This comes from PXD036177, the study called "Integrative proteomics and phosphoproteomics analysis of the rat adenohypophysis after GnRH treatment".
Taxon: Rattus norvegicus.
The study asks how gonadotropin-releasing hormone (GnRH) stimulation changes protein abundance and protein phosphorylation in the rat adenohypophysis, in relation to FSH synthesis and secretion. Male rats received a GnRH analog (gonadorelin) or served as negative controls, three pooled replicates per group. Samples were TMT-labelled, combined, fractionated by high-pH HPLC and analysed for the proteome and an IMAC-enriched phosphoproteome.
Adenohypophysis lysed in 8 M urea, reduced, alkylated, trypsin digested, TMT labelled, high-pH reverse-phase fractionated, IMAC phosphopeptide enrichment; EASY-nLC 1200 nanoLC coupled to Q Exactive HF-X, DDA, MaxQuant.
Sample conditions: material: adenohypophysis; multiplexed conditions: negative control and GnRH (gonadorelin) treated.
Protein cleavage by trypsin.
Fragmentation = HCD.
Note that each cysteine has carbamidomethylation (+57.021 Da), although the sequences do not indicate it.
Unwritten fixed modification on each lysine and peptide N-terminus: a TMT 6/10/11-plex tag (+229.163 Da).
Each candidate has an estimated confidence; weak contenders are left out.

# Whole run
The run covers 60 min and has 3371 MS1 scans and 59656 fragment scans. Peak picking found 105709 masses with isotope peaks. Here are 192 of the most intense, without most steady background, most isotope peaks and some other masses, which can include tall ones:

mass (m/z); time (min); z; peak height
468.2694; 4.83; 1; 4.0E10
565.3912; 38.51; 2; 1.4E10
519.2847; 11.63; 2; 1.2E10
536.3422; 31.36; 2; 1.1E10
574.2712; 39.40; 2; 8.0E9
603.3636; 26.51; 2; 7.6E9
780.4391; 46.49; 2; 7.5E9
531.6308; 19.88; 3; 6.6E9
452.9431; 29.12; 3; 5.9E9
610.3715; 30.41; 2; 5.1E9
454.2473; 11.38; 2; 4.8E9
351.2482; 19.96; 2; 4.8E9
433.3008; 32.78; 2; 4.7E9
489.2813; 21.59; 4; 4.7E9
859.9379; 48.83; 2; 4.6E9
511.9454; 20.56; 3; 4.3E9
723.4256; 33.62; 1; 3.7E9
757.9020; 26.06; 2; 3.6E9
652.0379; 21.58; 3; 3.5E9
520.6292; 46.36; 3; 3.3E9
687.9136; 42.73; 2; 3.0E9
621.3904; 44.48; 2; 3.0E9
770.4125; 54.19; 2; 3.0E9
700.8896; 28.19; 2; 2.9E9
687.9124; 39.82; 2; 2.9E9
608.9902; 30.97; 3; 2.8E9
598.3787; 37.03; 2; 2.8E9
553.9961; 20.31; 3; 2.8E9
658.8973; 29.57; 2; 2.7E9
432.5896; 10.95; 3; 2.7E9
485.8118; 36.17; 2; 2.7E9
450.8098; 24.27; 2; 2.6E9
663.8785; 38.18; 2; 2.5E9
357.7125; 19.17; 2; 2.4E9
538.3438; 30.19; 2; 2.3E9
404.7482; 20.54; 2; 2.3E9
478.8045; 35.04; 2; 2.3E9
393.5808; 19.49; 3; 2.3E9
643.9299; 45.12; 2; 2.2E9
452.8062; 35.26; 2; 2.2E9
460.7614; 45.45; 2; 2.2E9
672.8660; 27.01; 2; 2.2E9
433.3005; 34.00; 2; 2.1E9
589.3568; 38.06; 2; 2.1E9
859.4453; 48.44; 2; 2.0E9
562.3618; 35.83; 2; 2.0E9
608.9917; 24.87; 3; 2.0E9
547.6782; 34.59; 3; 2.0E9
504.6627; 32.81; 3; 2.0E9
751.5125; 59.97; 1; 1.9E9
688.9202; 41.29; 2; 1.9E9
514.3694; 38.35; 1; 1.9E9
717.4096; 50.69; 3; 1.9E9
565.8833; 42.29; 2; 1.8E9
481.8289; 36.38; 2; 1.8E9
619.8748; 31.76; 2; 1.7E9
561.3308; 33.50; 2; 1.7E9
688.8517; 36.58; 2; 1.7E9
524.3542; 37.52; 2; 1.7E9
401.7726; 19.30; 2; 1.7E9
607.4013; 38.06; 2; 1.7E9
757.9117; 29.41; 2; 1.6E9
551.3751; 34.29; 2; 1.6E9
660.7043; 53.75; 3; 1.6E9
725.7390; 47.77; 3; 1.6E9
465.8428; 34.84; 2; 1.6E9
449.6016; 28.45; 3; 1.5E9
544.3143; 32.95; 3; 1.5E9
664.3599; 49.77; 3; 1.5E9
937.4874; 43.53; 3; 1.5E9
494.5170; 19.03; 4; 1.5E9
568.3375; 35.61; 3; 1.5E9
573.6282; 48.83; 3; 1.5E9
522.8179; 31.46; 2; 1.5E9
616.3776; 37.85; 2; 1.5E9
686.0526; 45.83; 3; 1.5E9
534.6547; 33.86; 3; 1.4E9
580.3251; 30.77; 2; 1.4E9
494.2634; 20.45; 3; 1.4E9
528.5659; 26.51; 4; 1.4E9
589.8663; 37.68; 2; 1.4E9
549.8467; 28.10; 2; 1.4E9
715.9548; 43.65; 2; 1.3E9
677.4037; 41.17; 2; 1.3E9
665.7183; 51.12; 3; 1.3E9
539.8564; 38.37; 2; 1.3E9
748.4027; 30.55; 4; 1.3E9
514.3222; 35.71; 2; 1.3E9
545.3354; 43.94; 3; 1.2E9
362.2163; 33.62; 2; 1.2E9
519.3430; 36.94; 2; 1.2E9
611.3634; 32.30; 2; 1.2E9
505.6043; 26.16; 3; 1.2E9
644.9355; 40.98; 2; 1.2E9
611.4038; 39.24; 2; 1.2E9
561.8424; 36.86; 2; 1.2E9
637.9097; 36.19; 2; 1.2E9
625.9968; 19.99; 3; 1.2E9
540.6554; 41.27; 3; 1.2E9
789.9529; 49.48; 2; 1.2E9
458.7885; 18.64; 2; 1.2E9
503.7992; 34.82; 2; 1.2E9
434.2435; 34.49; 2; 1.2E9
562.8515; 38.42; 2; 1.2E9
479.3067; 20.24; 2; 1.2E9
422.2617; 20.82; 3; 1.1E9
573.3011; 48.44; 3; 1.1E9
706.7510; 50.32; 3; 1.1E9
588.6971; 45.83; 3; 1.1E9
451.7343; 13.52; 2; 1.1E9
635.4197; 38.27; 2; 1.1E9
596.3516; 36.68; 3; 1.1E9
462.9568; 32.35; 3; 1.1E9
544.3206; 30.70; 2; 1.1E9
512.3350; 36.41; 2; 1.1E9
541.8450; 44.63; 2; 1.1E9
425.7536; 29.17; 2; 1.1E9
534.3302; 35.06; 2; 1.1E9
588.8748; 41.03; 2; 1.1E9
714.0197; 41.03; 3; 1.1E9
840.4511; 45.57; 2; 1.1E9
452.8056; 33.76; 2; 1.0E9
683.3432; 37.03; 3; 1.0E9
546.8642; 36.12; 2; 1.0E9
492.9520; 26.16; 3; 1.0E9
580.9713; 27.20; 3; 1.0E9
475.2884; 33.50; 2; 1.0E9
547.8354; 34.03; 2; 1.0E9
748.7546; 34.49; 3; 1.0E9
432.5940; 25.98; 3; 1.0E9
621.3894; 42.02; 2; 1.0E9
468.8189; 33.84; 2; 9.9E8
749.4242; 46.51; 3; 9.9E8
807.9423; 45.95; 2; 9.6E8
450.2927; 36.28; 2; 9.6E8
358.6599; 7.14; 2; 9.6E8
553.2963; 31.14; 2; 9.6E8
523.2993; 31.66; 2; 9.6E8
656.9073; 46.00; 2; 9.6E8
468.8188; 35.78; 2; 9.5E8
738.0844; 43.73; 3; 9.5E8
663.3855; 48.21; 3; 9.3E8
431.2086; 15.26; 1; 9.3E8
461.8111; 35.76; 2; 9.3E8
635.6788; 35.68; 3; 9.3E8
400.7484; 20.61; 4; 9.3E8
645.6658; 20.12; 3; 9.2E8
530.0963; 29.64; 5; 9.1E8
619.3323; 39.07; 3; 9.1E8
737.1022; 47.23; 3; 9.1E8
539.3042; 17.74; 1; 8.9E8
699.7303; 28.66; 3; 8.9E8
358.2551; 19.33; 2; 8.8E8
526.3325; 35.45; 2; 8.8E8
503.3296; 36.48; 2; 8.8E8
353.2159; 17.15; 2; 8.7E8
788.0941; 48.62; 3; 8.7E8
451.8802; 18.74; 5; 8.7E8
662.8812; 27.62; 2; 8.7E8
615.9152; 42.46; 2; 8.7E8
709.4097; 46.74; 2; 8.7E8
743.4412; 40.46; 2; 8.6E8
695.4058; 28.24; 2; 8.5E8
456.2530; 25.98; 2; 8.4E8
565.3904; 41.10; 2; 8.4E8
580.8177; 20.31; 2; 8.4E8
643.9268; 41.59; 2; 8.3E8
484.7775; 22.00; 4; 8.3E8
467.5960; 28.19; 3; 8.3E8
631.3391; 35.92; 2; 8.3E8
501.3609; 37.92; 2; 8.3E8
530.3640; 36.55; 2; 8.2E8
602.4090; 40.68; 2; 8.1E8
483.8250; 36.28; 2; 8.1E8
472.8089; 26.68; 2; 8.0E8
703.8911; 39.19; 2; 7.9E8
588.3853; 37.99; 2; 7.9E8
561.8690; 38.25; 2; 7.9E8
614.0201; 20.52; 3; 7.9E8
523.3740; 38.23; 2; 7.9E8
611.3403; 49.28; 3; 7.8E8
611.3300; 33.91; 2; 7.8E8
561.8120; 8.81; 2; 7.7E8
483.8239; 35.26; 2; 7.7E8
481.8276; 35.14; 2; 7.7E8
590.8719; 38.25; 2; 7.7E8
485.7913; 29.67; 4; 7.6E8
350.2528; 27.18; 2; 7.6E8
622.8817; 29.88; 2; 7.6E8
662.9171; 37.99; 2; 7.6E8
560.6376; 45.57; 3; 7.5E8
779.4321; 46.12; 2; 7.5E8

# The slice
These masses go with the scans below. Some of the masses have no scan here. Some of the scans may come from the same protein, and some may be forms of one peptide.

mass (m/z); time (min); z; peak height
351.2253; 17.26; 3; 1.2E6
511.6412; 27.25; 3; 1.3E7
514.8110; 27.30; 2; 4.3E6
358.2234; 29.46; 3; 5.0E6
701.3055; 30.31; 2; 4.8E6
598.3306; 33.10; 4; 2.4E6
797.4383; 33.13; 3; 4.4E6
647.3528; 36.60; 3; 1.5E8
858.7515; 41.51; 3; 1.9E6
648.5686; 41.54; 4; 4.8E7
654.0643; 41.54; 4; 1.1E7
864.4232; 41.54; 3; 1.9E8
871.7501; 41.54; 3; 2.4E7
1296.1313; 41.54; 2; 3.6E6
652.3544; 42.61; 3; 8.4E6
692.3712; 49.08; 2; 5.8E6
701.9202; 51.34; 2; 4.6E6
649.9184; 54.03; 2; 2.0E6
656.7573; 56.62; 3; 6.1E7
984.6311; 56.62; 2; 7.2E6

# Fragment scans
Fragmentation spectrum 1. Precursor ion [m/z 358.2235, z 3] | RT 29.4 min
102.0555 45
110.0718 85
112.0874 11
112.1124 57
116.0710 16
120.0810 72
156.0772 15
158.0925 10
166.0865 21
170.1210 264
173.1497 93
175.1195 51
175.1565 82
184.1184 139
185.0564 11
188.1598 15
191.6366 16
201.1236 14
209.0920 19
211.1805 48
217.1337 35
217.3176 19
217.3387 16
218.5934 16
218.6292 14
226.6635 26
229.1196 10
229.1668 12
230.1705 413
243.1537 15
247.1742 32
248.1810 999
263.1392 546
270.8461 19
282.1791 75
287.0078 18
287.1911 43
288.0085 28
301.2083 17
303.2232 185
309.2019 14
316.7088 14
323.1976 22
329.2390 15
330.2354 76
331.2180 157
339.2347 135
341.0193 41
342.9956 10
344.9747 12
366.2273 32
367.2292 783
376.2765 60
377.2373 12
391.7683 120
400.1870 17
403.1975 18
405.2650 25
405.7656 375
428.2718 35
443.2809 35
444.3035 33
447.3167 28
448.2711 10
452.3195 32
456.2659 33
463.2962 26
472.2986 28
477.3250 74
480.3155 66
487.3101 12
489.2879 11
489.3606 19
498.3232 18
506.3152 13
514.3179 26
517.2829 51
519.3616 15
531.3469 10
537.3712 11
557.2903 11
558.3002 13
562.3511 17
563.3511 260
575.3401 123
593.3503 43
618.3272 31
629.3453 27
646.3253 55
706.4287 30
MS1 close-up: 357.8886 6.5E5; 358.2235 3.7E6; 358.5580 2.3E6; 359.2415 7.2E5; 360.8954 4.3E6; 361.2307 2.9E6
Explained peaks: no assignments
Putative peptide: unidentified

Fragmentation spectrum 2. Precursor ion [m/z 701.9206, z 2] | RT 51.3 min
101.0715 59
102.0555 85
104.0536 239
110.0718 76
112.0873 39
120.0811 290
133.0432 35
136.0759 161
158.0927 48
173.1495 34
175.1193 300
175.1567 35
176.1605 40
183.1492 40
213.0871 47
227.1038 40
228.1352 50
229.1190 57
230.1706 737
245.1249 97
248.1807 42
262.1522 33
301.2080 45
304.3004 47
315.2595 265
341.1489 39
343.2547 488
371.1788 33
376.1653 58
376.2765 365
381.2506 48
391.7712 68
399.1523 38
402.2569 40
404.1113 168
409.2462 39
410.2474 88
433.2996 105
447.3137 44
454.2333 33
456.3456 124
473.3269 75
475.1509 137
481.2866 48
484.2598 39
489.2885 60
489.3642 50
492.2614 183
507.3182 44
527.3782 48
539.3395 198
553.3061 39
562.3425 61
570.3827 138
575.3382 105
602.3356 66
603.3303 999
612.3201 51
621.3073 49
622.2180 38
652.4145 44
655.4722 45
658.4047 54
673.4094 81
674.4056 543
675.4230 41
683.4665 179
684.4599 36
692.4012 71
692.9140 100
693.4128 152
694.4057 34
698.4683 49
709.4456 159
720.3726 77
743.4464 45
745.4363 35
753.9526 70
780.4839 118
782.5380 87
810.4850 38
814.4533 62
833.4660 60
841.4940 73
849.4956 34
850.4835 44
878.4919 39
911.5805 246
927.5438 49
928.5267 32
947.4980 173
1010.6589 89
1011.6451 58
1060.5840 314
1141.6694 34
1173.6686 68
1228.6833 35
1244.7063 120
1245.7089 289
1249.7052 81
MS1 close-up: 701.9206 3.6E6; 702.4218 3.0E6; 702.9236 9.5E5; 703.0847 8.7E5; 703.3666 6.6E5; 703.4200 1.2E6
Explained peaks: 175.1193: y1, 262.1522: y2, 492.2614: y4, 621.3073: y5, 720.3726: y6, 833.4660: y7, 947.4980: y8, 1060.5840: y9, 343.2547: b1, 456.3456: b2, 570.3827: b3, 683.4665: b4, 782.5380: b5, 911.5805: b6, 1010.6589: b7, 158.0927: y1-NH3, 245.1249: y2-NH3, 376.1653: y3-NH3, 315.2595: a1, 655.4722: a4, 692.9140: p-H2O^2, 693.4128: p-NH3^2, 102.0555: imm(E), 104.0536: imm(M), 112.0873: imm(R-NH3), 230.1706: cleaved tag
Putative peptide: IINIVEVMSR, almost certain, 99%
From: Autophagy-related protein 101 (Atg101, Q6AY69)

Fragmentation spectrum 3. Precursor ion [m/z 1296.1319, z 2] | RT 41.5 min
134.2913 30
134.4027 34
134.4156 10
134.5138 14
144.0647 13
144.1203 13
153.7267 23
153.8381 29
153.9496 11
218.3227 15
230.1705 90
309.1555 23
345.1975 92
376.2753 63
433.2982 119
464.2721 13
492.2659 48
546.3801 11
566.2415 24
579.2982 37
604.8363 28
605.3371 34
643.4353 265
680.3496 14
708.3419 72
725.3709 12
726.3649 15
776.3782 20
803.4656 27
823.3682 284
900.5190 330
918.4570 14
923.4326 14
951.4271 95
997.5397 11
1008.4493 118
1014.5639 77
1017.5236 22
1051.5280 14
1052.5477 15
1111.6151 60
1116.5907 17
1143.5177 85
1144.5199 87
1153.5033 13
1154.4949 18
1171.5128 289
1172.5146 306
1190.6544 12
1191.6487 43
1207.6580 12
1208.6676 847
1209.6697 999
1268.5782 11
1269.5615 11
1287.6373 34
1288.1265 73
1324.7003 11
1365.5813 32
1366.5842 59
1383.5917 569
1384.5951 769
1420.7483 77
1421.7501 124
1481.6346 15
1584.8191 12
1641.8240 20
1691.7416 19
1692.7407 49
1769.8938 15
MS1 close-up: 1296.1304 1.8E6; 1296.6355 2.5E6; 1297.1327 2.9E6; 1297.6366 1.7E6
Explained peaks: 376.2753: y1, 433.2982: y2, 546.3801: y3, 643.4353: y4, 803.4656: y5, 900.5190: y6, 1014.5639: y7, 1111.6151: y8, 1208.6676: y9, 604.8363: y9^2, 1420.7483: y11, 345.1975: b1, 492.2659: b2, 579.2982: b3, 708.3419: b4, 823.3682: b5, 951.4271: b6, 1008.4493: b7, 1171.5128: b8, 1383.5917: b10, 1691.7416: b13, 997.5397: y7-NH3, 1191.6487: y9-NH3, 1153.5033: b8-H2O, 1154.4949: b8-NH3, 1365.5813: b10-H2O, 464.2721: a2, 680.3496: a4, 923.4326: a6, 1143.5177: a8, 309.1555: int PPN, 566.2415: int PPNPC, 230.1705: cleaved tag, 605.3371: y9^2+i, 1144.5199: a8+i, 1172.5146: b8+i, 1209.6697: y9+i, 1384.5951: b10+i, 1421.7501: y11+i
Putative peptide: DFSEDQGYPDPPNPCPLGK, almost certain, 99%
From: Neuroendocrine protein 7B2 (Scg5, P27682)

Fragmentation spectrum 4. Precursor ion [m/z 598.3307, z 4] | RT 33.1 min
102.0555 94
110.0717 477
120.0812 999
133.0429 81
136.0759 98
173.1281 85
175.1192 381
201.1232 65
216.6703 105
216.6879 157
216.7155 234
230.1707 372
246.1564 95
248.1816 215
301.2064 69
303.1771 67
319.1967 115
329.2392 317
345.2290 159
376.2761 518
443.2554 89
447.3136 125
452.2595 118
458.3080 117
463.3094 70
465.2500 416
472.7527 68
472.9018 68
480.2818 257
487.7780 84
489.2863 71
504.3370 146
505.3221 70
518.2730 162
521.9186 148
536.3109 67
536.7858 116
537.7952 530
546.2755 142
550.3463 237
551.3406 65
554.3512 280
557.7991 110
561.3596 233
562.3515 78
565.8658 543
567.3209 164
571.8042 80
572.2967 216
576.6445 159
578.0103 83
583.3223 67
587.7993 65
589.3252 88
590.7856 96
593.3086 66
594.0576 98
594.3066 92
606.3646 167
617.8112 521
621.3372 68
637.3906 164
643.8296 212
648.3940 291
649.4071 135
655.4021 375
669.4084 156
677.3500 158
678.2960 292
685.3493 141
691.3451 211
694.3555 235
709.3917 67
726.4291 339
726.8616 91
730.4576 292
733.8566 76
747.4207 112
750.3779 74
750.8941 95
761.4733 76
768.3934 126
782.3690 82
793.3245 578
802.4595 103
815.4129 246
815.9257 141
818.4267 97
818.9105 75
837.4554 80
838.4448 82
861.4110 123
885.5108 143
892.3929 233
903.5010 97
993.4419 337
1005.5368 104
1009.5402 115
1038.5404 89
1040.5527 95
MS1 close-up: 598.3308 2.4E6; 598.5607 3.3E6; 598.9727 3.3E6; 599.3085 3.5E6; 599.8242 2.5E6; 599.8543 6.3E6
Explained peaks: 376.2761: y1, 447.3136: y2, 504.3370: y3, 561.3596: y4, 648.3940: y5, 761.4733: y6, 472.7527: b7^2, 536.7858: b8^2, 643.8296: b10^2, 694.3555: b11^2, 750.8941: b12^2, 815.4129: b13^2, 685.3493: b11-H2O^2, 102.0555: imm(E), 230.1707: cleaved tag
Putative peptide: RIEGSGDQVDTLELSGGAK, highly likely, 90%
From: Dynamin-3 (Dnm3, Q08877)

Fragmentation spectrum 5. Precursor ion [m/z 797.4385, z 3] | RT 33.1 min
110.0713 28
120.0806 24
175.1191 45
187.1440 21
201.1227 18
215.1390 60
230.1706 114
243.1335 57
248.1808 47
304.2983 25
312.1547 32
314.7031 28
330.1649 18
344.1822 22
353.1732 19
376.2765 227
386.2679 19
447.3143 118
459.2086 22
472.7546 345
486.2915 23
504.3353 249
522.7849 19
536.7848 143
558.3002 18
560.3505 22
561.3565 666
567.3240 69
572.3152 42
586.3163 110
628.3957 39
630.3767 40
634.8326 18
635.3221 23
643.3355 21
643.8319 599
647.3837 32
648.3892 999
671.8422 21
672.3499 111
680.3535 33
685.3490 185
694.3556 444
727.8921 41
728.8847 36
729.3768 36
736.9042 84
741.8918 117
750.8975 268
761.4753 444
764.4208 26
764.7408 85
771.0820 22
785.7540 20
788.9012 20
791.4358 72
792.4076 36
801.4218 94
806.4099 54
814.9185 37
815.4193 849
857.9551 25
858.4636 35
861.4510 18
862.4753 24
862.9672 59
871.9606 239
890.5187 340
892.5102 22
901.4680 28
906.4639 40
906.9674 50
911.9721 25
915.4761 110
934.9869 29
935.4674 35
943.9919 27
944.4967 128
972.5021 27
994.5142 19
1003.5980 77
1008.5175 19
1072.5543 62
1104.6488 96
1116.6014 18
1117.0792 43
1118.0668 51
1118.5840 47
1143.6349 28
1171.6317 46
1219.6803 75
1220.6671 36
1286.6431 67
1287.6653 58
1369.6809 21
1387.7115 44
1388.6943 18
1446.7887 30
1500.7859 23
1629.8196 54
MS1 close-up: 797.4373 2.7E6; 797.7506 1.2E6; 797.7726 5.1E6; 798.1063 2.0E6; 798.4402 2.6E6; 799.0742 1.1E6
Same neutral mass as scan 4, at another charge and at about the same time. The peaks in common include that scan's b12^2, b13^2, y1, y2, y3, y4, y5 and y6.
Explained peaks: 376.2765: y1, 447.3143: y2, 504.3353: y3, 561.3565: y4, 648.3892: y5, 761.4753: y6, 890.5187: y7, 1003.5980: y8, 1104.6488: y9, 1219.6803: y10, 1446.7887: y12, 386.2679: b1, 628.3957: b3, 314.7031: b3^2, 944.4967: b7, 472.7546: b7^2, 1072.5543: b8, 536.7848: b8^2, 1171.6317: b9, 586.3163: b9^2, 1286.6431: b10, 643.8319: b10^2, 1387.7115: b11, 694.3556: b11^2, 1500.7859: b12, 750.8975: b12^2, 1629.8196: b13, 815.4193: b13^2, 871.9606: b14^2, 915.4761: b15^2, 943.9919: b16^2, 972.5021: b17^2, 630.3767: y5-H2O, 801.4218: y14-NH3^2, 994.5142: y18-NH3^2, 634.8326: b10-H2O^2, 635.3221: b10-NH3^2, 1369.6809: b11-H2O, 685.3490: b11-H2O^2, 741.8918: b12-H2O^2, 806.4099: b13-H2O^2, 862.9672: b14-H2O^2, 906.4639: b15-H2O^2, 906.9674: b15-NH3^2, 934.9869: b16-H2O^2, 935.4674: b16-NH3^2, 1143.6349: a9, 791.4358: p-H2O^3, 187.1440: int TL-CO, 201.1227: int LS, 215.1390: int TL, 243.1335: int IE, 312.1547: int DTL-H2O, 330.1649: int DTL, 344.1822: int TLE, 459.2086: int DTLE, 230.1706: cleaved tag
Putative peptide: RIEGSGDQVDTLELSGGAK, almost certain, 99%
From: Dynamin-3 (Dnm3, Q08877)

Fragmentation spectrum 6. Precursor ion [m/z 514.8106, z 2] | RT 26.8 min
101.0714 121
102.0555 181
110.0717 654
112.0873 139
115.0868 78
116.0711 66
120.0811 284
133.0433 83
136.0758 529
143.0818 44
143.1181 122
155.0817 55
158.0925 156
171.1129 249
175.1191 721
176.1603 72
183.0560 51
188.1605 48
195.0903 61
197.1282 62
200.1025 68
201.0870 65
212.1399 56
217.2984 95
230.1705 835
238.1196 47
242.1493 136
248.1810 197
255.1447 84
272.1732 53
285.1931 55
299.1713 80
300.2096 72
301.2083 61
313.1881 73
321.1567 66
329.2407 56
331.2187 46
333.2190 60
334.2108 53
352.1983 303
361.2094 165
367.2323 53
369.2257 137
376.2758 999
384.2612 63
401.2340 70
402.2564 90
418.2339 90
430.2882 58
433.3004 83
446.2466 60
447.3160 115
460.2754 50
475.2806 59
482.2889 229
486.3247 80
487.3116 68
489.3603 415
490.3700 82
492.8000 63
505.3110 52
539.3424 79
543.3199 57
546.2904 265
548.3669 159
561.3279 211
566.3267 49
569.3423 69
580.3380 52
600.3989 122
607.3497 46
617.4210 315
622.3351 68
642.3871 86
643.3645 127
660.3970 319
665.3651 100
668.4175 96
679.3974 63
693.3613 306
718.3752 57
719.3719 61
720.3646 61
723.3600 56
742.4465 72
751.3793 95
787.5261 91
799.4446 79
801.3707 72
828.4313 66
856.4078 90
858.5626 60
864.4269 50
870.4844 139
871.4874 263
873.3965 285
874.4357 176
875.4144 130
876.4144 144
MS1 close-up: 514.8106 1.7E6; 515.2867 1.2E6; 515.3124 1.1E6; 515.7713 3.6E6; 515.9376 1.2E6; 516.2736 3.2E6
Explained peaks: 175.1191: y1, 272.1732: y2, 369.2257: y3, 569.3423: y5, 668.4175: y6, 361.2094: b1, 460.2754: b2, 561.3279: b3, 660.3970: b4, 158.0925: y1-NH3, 255.1447: y2-NH3, 352.1983: y3-NH3, 543.3199: b3-H2O, 642.3871: b4-H2O, 333.2190: a1, 112.0873: imm(R-NH3), 230.1705: cleaved tag
Putative peptide: MVTVPPR, almost certain, 99%
From: Major vault protein (Mvp, Q62667)

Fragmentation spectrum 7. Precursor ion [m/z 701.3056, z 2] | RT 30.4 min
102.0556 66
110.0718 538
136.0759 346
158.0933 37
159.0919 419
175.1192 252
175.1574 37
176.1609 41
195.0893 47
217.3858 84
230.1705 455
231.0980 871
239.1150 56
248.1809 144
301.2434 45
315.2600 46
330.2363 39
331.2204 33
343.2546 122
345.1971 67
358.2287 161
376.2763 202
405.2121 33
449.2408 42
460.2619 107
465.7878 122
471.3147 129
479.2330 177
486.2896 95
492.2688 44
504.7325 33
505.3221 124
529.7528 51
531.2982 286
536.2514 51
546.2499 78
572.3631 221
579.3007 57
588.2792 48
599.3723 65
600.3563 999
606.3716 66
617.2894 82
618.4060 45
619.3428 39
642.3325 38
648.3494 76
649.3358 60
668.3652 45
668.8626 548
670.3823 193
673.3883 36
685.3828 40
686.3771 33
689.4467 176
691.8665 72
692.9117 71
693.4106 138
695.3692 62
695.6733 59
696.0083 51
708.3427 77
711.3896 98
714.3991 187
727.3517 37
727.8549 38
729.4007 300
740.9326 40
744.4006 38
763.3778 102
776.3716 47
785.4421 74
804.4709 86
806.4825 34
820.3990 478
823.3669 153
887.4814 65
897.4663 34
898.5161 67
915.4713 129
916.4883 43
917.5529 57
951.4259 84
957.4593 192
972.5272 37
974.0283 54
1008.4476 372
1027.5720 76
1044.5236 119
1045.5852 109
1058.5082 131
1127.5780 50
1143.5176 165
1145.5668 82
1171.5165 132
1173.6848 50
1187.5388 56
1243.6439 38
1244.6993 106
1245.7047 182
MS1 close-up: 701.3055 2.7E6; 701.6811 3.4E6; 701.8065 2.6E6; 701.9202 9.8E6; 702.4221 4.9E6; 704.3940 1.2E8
Against scan 3, this peptide measures about 1189.65 Da lighter. The peaks in common include scan 3's b1, b2, b3, b4, b5, b6, b7 and b8. Moved by the same mass: that scan's y11 to 231.0980 (y2 here).
Explained peaks: 231.0980: y2, 345.1971: b1, 492.2688: b2, 579.3007: b3, 708.3427: b4, 823.3669: b5, 951.4259: b6, 1008.4476: b7, 1171.5165: b8, 1143.5176: a8, 102.0556: imm(E), 136.0759: imm(Y), 230.1705: cleaved tag
Putative peptide: DFSEDQGYPD, almost certain, 99%
From: Neuroendocrine protein 7B2 (Scg5, P27682)

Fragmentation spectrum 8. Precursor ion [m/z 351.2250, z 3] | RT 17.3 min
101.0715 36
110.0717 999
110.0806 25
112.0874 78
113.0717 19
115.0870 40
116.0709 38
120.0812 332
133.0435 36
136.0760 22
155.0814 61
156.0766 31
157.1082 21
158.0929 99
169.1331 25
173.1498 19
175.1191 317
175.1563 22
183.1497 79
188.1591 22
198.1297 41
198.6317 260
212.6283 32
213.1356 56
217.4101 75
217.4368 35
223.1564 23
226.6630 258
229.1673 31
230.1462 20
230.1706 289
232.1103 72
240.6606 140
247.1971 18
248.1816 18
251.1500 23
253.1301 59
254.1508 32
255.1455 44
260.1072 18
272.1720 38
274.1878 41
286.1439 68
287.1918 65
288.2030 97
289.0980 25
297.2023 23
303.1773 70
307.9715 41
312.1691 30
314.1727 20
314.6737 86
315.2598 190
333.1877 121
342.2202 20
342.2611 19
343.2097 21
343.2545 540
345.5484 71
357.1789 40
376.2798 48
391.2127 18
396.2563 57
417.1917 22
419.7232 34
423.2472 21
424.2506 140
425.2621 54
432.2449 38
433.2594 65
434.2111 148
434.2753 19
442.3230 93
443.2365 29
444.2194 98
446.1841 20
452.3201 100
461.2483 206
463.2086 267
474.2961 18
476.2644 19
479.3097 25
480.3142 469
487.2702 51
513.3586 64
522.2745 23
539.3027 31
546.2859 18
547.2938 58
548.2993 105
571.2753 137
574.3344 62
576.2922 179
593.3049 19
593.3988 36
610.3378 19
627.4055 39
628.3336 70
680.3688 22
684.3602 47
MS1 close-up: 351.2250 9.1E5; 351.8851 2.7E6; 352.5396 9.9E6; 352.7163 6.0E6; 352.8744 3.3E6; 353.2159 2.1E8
Explained peaks: 175.1191: y1, 288.2030: y2, 425.2621: y3, 213.1356: y3^2, 539.3027: y4, 610.3378: y5, 343.2545: b1, 442.3230: b2, 513.3586: b3, 627.4055: b4, 157.1082: y1-H2O, 158.0929: y1-NH3, 522.2745: y4-NH3, 315.2598: a1, 345.5484: p-NH3^3, 110.0717: imm(H), 112.0874: imm(R-NH3), 230.1706: cleaved tag
Putative peptide: IVANHIR, almost certain, 99%
From: Dynamin-3 (Dnm3, Q08877)

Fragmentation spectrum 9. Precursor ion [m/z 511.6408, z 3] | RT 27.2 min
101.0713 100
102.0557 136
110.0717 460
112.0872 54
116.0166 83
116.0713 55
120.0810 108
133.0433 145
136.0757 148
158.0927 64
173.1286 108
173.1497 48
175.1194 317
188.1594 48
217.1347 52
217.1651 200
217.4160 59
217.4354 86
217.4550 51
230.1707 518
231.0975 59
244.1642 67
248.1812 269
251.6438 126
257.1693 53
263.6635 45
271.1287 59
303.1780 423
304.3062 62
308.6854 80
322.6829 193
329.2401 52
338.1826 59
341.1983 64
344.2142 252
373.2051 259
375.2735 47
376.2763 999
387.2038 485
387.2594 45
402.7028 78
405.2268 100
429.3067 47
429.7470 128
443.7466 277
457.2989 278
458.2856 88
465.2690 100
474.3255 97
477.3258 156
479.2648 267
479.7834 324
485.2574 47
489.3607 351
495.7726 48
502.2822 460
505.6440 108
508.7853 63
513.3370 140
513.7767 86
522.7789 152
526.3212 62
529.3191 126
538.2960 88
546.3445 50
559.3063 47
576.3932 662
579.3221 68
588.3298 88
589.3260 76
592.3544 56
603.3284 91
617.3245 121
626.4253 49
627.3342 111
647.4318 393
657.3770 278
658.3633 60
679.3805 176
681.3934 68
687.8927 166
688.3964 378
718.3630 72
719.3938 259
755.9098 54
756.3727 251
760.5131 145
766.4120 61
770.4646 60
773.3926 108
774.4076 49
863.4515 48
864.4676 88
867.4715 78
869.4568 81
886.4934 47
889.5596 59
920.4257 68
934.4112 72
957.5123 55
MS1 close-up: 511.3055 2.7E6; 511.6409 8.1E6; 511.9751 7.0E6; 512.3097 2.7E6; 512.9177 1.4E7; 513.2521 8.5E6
Explained peaks: 376.2763: y1, 489.3607: y2, 576.3932: y3, 647.4318: y4, 760.5131: y5, 889.5596: y6, 322.6829: b3^2, 773.3926: b4, 387.2038: b4^2, 886.4934: b5, 443.7466: b5^2, 479.2648: b6^2, 522.7789: b7^2, 579.3221: b8^2, 627.3342: b3-NH3, 756.3727: b4-NH3, 869.4568: b5-NH3, 513.7767: b7-H2O^2, 102.0557: imm(E), 112.0872: imm(R-NH3), 230.1707: cleaved tag
Putative peptide: REEELASLK, almost certain, 99%
From: Adenylyltransferase and sulfurtransferase MOCS3 (Mocs3, A0ABK0L1R3)

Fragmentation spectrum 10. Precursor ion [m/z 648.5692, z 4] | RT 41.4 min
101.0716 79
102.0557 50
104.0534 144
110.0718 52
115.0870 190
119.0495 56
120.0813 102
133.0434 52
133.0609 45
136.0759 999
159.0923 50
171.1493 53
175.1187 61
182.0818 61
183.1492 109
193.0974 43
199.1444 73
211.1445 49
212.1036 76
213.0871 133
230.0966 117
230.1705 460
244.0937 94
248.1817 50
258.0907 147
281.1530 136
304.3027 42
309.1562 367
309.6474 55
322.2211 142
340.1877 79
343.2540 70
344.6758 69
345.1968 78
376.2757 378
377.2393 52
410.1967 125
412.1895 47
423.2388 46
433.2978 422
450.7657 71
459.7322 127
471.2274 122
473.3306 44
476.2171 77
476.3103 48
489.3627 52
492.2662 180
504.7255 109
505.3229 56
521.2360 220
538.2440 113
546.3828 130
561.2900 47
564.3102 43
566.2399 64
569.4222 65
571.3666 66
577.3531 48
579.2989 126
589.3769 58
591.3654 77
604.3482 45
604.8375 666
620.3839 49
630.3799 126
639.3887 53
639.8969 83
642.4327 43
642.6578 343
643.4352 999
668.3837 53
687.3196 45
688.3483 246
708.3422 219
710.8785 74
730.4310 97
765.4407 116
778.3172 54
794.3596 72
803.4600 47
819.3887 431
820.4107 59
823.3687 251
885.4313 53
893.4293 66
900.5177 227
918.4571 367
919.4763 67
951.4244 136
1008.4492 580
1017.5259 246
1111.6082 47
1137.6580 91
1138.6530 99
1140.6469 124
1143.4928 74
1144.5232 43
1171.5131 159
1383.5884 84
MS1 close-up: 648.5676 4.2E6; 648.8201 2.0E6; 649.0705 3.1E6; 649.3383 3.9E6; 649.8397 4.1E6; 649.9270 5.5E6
The same neutral mass as scan 3, in a different charge state and at about the same time. Recurring here: scan 3's y1, y2, y3, y4, y5, y6, y8 and y9^2.
Explained peaks: 376.2757: y1, 433.2978: y2, 546.3828: y3, 643.4352: y4, 322.2211: y4^2, 803.4600: y5, 900.5177: y6, 450.7657: y6^2, 1111.6082: y8, 604.8375: y9^2, 710.8785: y11^2, 345.1968: b1, 492.2662: b2, 579.2989: b3, 708.3422: b4, 823.3687: b5, 951.4244: b6, 1008.4492: b7, 1171.5131: b8, 1383.5884: b10, 561.2900: b3-H2O, 183.1492: int PL-CO, 211.1445: int PL, 212.1036: int PN, 213.0871: int PD, 230.0966: int PC-CO, 244.0937: int DQ, 258.0907: int PC, 309.1562: int PPN, 521.2360: int PDPPN, 566.2399: int PPNPC, 101.0716: imm(Q), 102.0557: imm(E), 120.0813: imm(F), 133.0434: imm(C(cam)), 136.0759: imm(Y), 230.1705: cleaved tag
Putative peptide: DFSEDQGYPDPPNPCPLGK, almost certain, 99%
From: Neuroendocrine protein 7B2 (Scg5, P27682)

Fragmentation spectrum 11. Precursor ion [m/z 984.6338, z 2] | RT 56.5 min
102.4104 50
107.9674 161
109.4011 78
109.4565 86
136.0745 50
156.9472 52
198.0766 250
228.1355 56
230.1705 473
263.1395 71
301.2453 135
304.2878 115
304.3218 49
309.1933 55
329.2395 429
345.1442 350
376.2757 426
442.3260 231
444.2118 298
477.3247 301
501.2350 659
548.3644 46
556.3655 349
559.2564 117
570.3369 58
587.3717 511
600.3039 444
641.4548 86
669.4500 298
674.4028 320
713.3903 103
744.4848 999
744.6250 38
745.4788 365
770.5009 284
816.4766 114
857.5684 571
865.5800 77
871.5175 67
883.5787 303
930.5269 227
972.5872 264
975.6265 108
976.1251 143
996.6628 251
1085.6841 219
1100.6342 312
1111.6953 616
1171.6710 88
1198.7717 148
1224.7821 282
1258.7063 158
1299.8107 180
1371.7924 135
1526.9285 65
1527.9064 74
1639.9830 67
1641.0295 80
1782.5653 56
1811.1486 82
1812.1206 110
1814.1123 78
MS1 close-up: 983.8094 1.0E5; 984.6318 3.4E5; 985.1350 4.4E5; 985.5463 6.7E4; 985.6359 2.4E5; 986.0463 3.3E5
Explained peaks: 376.2757: y1, 477.3247: y2, 744.4848: y5, 857.5684: y6, 972.5872: y7, 1085.6841: y8, 1198.7717: y9, 1299.8107: y10, 1526.9285: y12, 329.2395: b1, 442.3260: b2, 556.3655: b3, 669.4500: b4, 770.5009: b5, 883.5787: b6, 996.6628: b7, 1111.6953: b8, 1224.7821: b9, 865.5800: b6-H2O, 301.2453: a1, 641.4548: a4, 975.6265: p-H2O^2, 976.1251: p-NH3^2, 228.1355: int LN, 230.1705: cleaved tag
Putative peptide: VLNLTLIDLPGITK, almost certain, 99%
From: Dynamin-3 (Dnm3, Q08877) (or a close relative)

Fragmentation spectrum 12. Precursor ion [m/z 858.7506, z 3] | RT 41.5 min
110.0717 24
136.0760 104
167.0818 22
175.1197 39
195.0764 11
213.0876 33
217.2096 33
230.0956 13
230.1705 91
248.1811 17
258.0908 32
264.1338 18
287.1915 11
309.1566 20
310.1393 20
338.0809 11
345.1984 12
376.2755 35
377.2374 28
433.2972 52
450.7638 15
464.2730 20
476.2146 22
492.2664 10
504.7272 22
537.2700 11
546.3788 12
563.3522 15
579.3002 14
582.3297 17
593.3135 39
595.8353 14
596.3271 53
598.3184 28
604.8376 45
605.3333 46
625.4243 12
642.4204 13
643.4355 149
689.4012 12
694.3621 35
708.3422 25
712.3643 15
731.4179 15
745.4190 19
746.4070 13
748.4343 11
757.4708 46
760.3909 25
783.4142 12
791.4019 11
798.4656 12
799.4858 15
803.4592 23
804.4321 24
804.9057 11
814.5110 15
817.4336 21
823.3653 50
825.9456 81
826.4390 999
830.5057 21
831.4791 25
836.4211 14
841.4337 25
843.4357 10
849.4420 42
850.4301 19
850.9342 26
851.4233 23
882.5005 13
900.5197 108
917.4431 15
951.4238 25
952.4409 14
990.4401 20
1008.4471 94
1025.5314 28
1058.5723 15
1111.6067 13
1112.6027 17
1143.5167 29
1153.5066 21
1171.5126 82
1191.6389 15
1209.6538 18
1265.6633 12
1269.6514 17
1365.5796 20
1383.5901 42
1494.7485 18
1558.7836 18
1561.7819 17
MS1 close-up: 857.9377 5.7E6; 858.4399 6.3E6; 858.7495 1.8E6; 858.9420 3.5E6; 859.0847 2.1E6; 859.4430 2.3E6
Against scan 10, this peptide measures about 17.02 Da lighter. Shared peaks include scan 10's b10, y1, y2, y3, y4, y5, y6 and y6^2. Moved by the same mass, divided by the ion's charge: that scan's y9^2 to 596.3271.
Explained peaks: 376.2755: y1, 433.2972: y2, 546.3788: y3, 643.4355: y4, 803.4592: y5, 900.5197: y6, 450.7638: y6^2, 1191.6389: y9, 596.3271: y9^2, 345.1984: b1, 492.2664: b2, 579.3002: b3, 708.3422: b4, 823.3653: b5, 951.4238: b6, 1008.4471: b7, 1171.5126: b8, 1383.5901: b10, 625.4243: y4-H2O, 990.4401: b7-H2O, 1153.5066: b8-H2O, 1365.5796: b10-H2O, 464.2730: a2, 1143.5167: a8, 310.1393: int PDP, 136.0760: imm(Y), 230.1705: cleaved tag
Putative peptide: DFSEDQGYPDPPN(-17.03)PCPLGK, more likely than not, 65%
From: Neuroendocrine protein 7B2 (Scg5, P27682), if the peptide is right

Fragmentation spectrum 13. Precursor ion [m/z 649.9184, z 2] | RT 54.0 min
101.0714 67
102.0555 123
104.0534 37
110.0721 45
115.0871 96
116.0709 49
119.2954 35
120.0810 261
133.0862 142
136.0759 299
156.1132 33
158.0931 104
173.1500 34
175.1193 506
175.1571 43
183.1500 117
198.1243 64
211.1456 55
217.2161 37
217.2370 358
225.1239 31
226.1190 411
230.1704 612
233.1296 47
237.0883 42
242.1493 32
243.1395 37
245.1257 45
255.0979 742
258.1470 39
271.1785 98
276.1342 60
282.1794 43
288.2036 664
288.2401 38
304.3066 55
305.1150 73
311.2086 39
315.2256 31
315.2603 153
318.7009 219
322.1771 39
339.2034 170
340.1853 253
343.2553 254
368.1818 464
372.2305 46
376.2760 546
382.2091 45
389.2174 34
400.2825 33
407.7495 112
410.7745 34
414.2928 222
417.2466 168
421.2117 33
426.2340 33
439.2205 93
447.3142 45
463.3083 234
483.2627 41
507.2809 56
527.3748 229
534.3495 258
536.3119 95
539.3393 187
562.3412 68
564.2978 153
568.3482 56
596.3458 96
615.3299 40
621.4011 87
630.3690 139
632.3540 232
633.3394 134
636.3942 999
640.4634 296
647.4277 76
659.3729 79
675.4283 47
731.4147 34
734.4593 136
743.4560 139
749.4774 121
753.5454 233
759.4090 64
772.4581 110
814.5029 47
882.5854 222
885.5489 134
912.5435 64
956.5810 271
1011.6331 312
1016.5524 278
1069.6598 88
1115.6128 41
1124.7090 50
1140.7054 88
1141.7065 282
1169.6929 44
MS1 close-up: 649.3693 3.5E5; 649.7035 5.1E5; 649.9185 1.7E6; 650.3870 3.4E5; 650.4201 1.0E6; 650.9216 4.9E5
Explained peaks: 175.1193: y1, 288.2036: y2, 417.2466: y3, 659.3729: y5, 772.4581: y6, 885.5489: y7, 956.5810: y8, 343.2553: b1, 414.2928: b2, 527.3748: b3, 640.4634: b4, 753.5454: b5, 882.5854: b6, 1011.6331: b7, 1124.7090: b8, 158.0931: y1-NH3, 271.1785: y2-NH3, 315.2603: a1, 102.0555: imm(E), 230.1704: cleaved tag
Putative peptide: LAIILEELR, almost certain, 99%
From: Transmembrane and coiled-coil domain family 3 (Tmcc3, A0ABK0LNJ4)
Apparently also in the isolation window: GLETIASDVVSLASK [z=3] - 376.2760: y1, 463.3083: y2, 534.3495: y3, 630.3690: b4, 647.4277: y4, 734.4593: y5, 743.4560: b5, 1016.5524: b8, 1115.6128: b9

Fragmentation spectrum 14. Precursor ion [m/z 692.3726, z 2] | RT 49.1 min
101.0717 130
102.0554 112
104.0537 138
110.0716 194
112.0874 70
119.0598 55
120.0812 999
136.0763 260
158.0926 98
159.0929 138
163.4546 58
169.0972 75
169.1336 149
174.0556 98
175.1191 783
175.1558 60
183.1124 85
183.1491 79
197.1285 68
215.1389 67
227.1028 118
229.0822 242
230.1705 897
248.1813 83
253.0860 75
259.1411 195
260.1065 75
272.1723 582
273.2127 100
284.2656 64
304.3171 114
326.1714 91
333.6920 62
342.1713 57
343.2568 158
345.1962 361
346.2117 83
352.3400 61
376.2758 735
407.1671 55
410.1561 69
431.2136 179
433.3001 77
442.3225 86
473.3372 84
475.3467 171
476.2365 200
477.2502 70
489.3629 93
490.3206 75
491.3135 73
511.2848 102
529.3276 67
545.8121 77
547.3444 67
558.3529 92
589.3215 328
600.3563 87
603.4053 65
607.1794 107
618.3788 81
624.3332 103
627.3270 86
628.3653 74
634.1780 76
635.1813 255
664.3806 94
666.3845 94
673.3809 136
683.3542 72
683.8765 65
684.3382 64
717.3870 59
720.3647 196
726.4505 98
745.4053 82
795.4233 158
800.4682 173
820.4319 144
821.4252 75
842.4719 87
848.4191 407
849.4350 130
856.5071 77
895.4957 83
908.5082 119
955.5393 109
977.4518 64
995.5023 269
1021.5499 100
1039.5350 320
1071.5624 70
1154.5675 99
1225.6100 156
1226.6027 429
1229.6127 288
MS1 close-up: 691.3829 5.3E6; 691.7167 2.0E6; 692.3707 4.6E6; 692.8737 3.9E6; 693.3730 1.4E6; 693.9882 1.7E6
Explained peaks: 175.1191: y1, 664.3806: y5, 795.4233: y6, 908.5082: y7, 1039.5350: y8, 345.1962: b1, 476.2365: b2, 589.3215: b3, 720.3647: b4, 848.4191: b5, 995.5023: b6, 158.0926: y1-NH3, 259.1411: y2-NH3, 1021.5499: y8-H2O, 820.4319: a5, 683.3542: p-H2O^2, 101.0717: imm(Q), 104.0537: imm(M), 112.0874: imm(R-NH3), 120.0812: imm(F), 230.1705: cleaved tag
Putative peptide: DMIMQFITR, almost certain, 99%
From: Dynamin-3 (Dnm3, Q08877)

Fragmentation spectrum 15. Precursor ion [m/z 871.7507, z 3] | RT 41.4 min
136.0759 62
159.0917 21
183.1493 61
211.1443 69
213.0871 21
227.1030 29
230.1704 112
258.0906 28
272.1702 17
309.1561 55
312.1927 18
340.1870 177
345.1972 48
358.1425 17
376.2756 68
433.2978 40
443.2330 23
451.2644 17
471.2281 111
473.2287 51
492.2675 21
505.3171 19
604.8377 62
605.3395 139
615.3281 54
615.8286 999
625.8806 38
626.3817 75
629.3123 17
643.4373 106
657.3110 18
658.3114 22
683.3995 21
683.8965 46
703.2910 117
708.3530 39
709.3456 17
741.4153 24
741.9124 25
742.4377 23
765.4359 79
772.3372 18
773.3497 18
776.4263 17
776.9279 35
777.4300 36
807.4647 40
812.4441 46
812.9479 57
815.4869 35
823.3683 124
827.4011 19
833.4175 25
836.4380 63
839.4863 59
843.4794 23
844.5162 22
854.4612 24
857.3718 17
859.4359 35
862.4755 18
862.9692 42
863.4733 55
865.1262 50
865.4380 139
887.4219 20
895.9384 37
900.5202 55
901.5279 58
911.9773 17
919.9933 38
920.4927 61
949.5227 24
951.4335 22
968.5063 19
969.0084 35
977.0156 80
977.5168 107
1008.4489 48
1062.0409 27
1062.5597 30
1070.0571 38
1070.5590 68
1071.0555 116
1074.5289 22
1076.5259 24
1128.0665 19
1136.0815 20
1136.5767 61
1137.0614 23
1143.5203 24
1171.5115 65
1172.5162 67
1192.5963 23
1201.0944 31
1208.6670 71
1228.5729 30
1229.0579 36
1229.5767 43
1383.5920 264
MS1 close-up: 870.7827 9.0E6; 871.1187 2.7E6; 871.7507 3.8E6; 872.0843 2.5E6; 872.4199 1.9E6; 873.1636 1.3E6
Compared with scan 3, this peptide measures about 21.98 Da heavier. Recurring here: scan 3's b7, b8, y1, y2, y4, y6, y9 and y9^2.
Explained peaks: 376.2756: y1, 433.2978: y2, 643.4373: y4, 900.5202: y6, 1208.6670: y9, 604.8377: y9^2, 895.9384: y14^2, 345.1972: b1, 492.2675: b2, 823.3683: b5, 951.4335: b6, 1008.4489: b7, 1171.5115: b8, 887.4219: y14-NH3^2, 1143.5203: a8, 136.0759: imm(Y), 230.1704: cleaved tag, 901.5279: y6+i, 1172.5162: b8+i
Putative peptide: DFSEDQGYPDPPNPCPLGK with a sodium ion in place of a proton (+21.982 Da) (unlocalised), highly likely, 90%
From: Neuroendocrine protein 7B2 (Scg5, P27682)

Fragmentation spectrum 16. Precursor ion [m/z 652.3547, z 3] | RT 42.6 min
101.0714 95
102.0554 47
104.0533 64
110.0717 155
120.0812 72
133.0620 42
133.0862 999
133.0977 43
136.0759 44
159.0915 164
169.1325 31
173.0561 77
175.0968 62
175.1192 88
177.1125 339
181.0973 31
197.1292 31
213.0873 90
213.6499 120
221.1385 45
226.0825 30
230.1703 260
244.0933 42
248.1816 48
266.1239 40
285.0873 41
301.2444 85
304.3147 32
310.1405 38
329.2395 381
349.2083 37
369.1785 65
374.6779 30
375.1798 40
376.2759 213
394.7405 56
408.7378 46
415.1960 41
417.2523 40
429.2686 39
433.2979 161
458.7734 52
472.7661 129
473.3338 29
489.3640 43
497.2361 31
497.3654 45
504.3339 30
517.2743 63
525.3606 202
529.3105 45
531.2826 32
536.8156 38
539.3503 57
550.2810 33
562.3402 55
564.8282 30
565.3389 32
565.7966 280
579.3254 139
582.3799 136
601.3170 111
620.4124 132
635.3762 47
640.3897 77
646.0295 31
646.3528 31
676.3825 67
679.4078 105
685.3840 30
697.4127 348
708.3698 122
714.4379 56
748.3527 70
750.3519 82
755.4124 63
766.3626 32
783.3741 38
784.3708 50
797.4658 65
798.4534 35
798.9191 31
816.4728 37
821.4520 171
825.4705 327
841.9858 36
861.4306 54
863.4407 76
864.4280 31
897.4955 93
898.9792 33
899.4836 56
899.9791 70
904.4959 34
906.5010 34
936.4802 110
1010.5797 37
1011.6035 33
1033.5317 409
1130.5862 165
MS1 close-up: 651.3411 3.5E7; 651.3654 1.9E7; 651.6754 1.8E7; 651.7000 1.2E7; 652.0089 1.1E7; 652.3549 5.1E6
Explained peaks: 175.1192: y1, 579.3254: y4, 708.3698: y5, 821.4520: y6, 936.4802: y7, 1033.5317: y8, 517.2743: y8^2, 1130.5862: y9, 565.7966: y9^2, 329.2395: b1, 525.3606: b3, 582.3799: b4, 697.4127: b5, 825.4705: b6, 301.2444: a1, 497.3654: a3, 646.3528: p-H2O^3, 310.1405: int PPD, 369.1785: int PVGD, 497.2361: int PVGDQ, 101.0714: imm(Q), 102.0554: imm(E), 136.0759: imm(Y), 230.1703: cleaved tag
Putative peptide: VPVGDQPPDIEYQIR, almost certain, 99%
From: Dynamin-3 (Dnm3, Q08877)
Apparently also in the isolation window: DGQAM(+15.99)LWDLNEGK [z=3] - 376.2759: y1, 433.2979: y2, 562.3402: y3, 601.3170: b4, 676.3825: y4, 748.3527: b5, 861.4306: b6, 904.4959: y6

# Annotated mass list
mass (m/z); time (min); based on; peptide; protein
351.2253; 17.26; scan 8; IVANHIR; Dnm3
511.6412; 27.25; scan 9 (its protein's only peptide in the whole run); REEELASLK; Mocs3 (rests on one peptide)
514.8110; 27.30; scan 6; MVTVPPR; Mvp
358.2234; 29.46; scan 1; unlabelled; -
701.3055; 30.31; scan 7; DFSEDQGYPD; Scg5
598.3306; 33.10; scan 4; RIEGSGDQVDTLELSGGAK; Dnm3
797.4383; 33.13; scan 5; RIEGSGDQVDTLELSGGAK; Dnm3
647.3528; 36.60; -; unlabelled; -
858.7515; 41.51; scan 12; DFSEDQGYPDPPN(-17.03)PCPLGK (uncertain); Scg5, if the peptide is right
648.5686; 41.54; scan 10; DFSEDQGYPDPPNPCPLGK; Scg5
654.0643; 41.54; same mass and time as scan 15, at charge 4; DFSEDQGYPDPPNPCPLGK and a sodium ion in place of a proton (+21.982 Da), position not fixed by the fragments; Scg5
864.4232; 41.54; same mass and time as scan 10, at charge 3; DFSEDQGYPDPPNPCPLGK; Scg5
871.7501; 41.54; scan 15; DFSEDQGYPDPPNPCPLGK, carrying a sodium ion in place of a proton (+21.982 Da) at an undetermined site; Scg5
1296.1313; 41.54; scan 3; DFSEDQGYPDPPNPCPLGK; Scg5
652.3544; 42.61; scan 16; VPVGDQPPDIEYQIR; Dnm3
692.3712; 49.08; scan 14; DMIMQFITR; Dnm3
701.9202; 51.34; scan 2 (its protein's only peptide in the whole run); IINIVEVMSR; Atg101 (rests on one peptide)
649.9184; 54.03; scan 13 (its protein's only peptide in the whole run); LAIILEELR; Tmcc3 (rests on one peptide)
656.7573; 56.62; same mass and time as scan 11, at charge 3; VLNLTLIDLPGITK; Dnm3 (or a close relative)
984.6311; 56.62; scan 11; VLNLTLIDLPGITK; Dnm3 (or a close relative)

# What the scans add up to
- Scans 3, 7, 10 and 15: 2 peptides of Neuroendocrine protein 7B2 (Scg5, P27682). These scans cover residues 104-122 of its 210 residues. Scan 12 may belong here too.
- Scans 4, 5, 8, 11, 14 and 16: 5 peptides of Dynamin-3 (Dnm3, Q08877). These scans cover residues 129-166, 343-361 and 459-465 of its 869 residues. 1 of the peptides could also come from a close relative.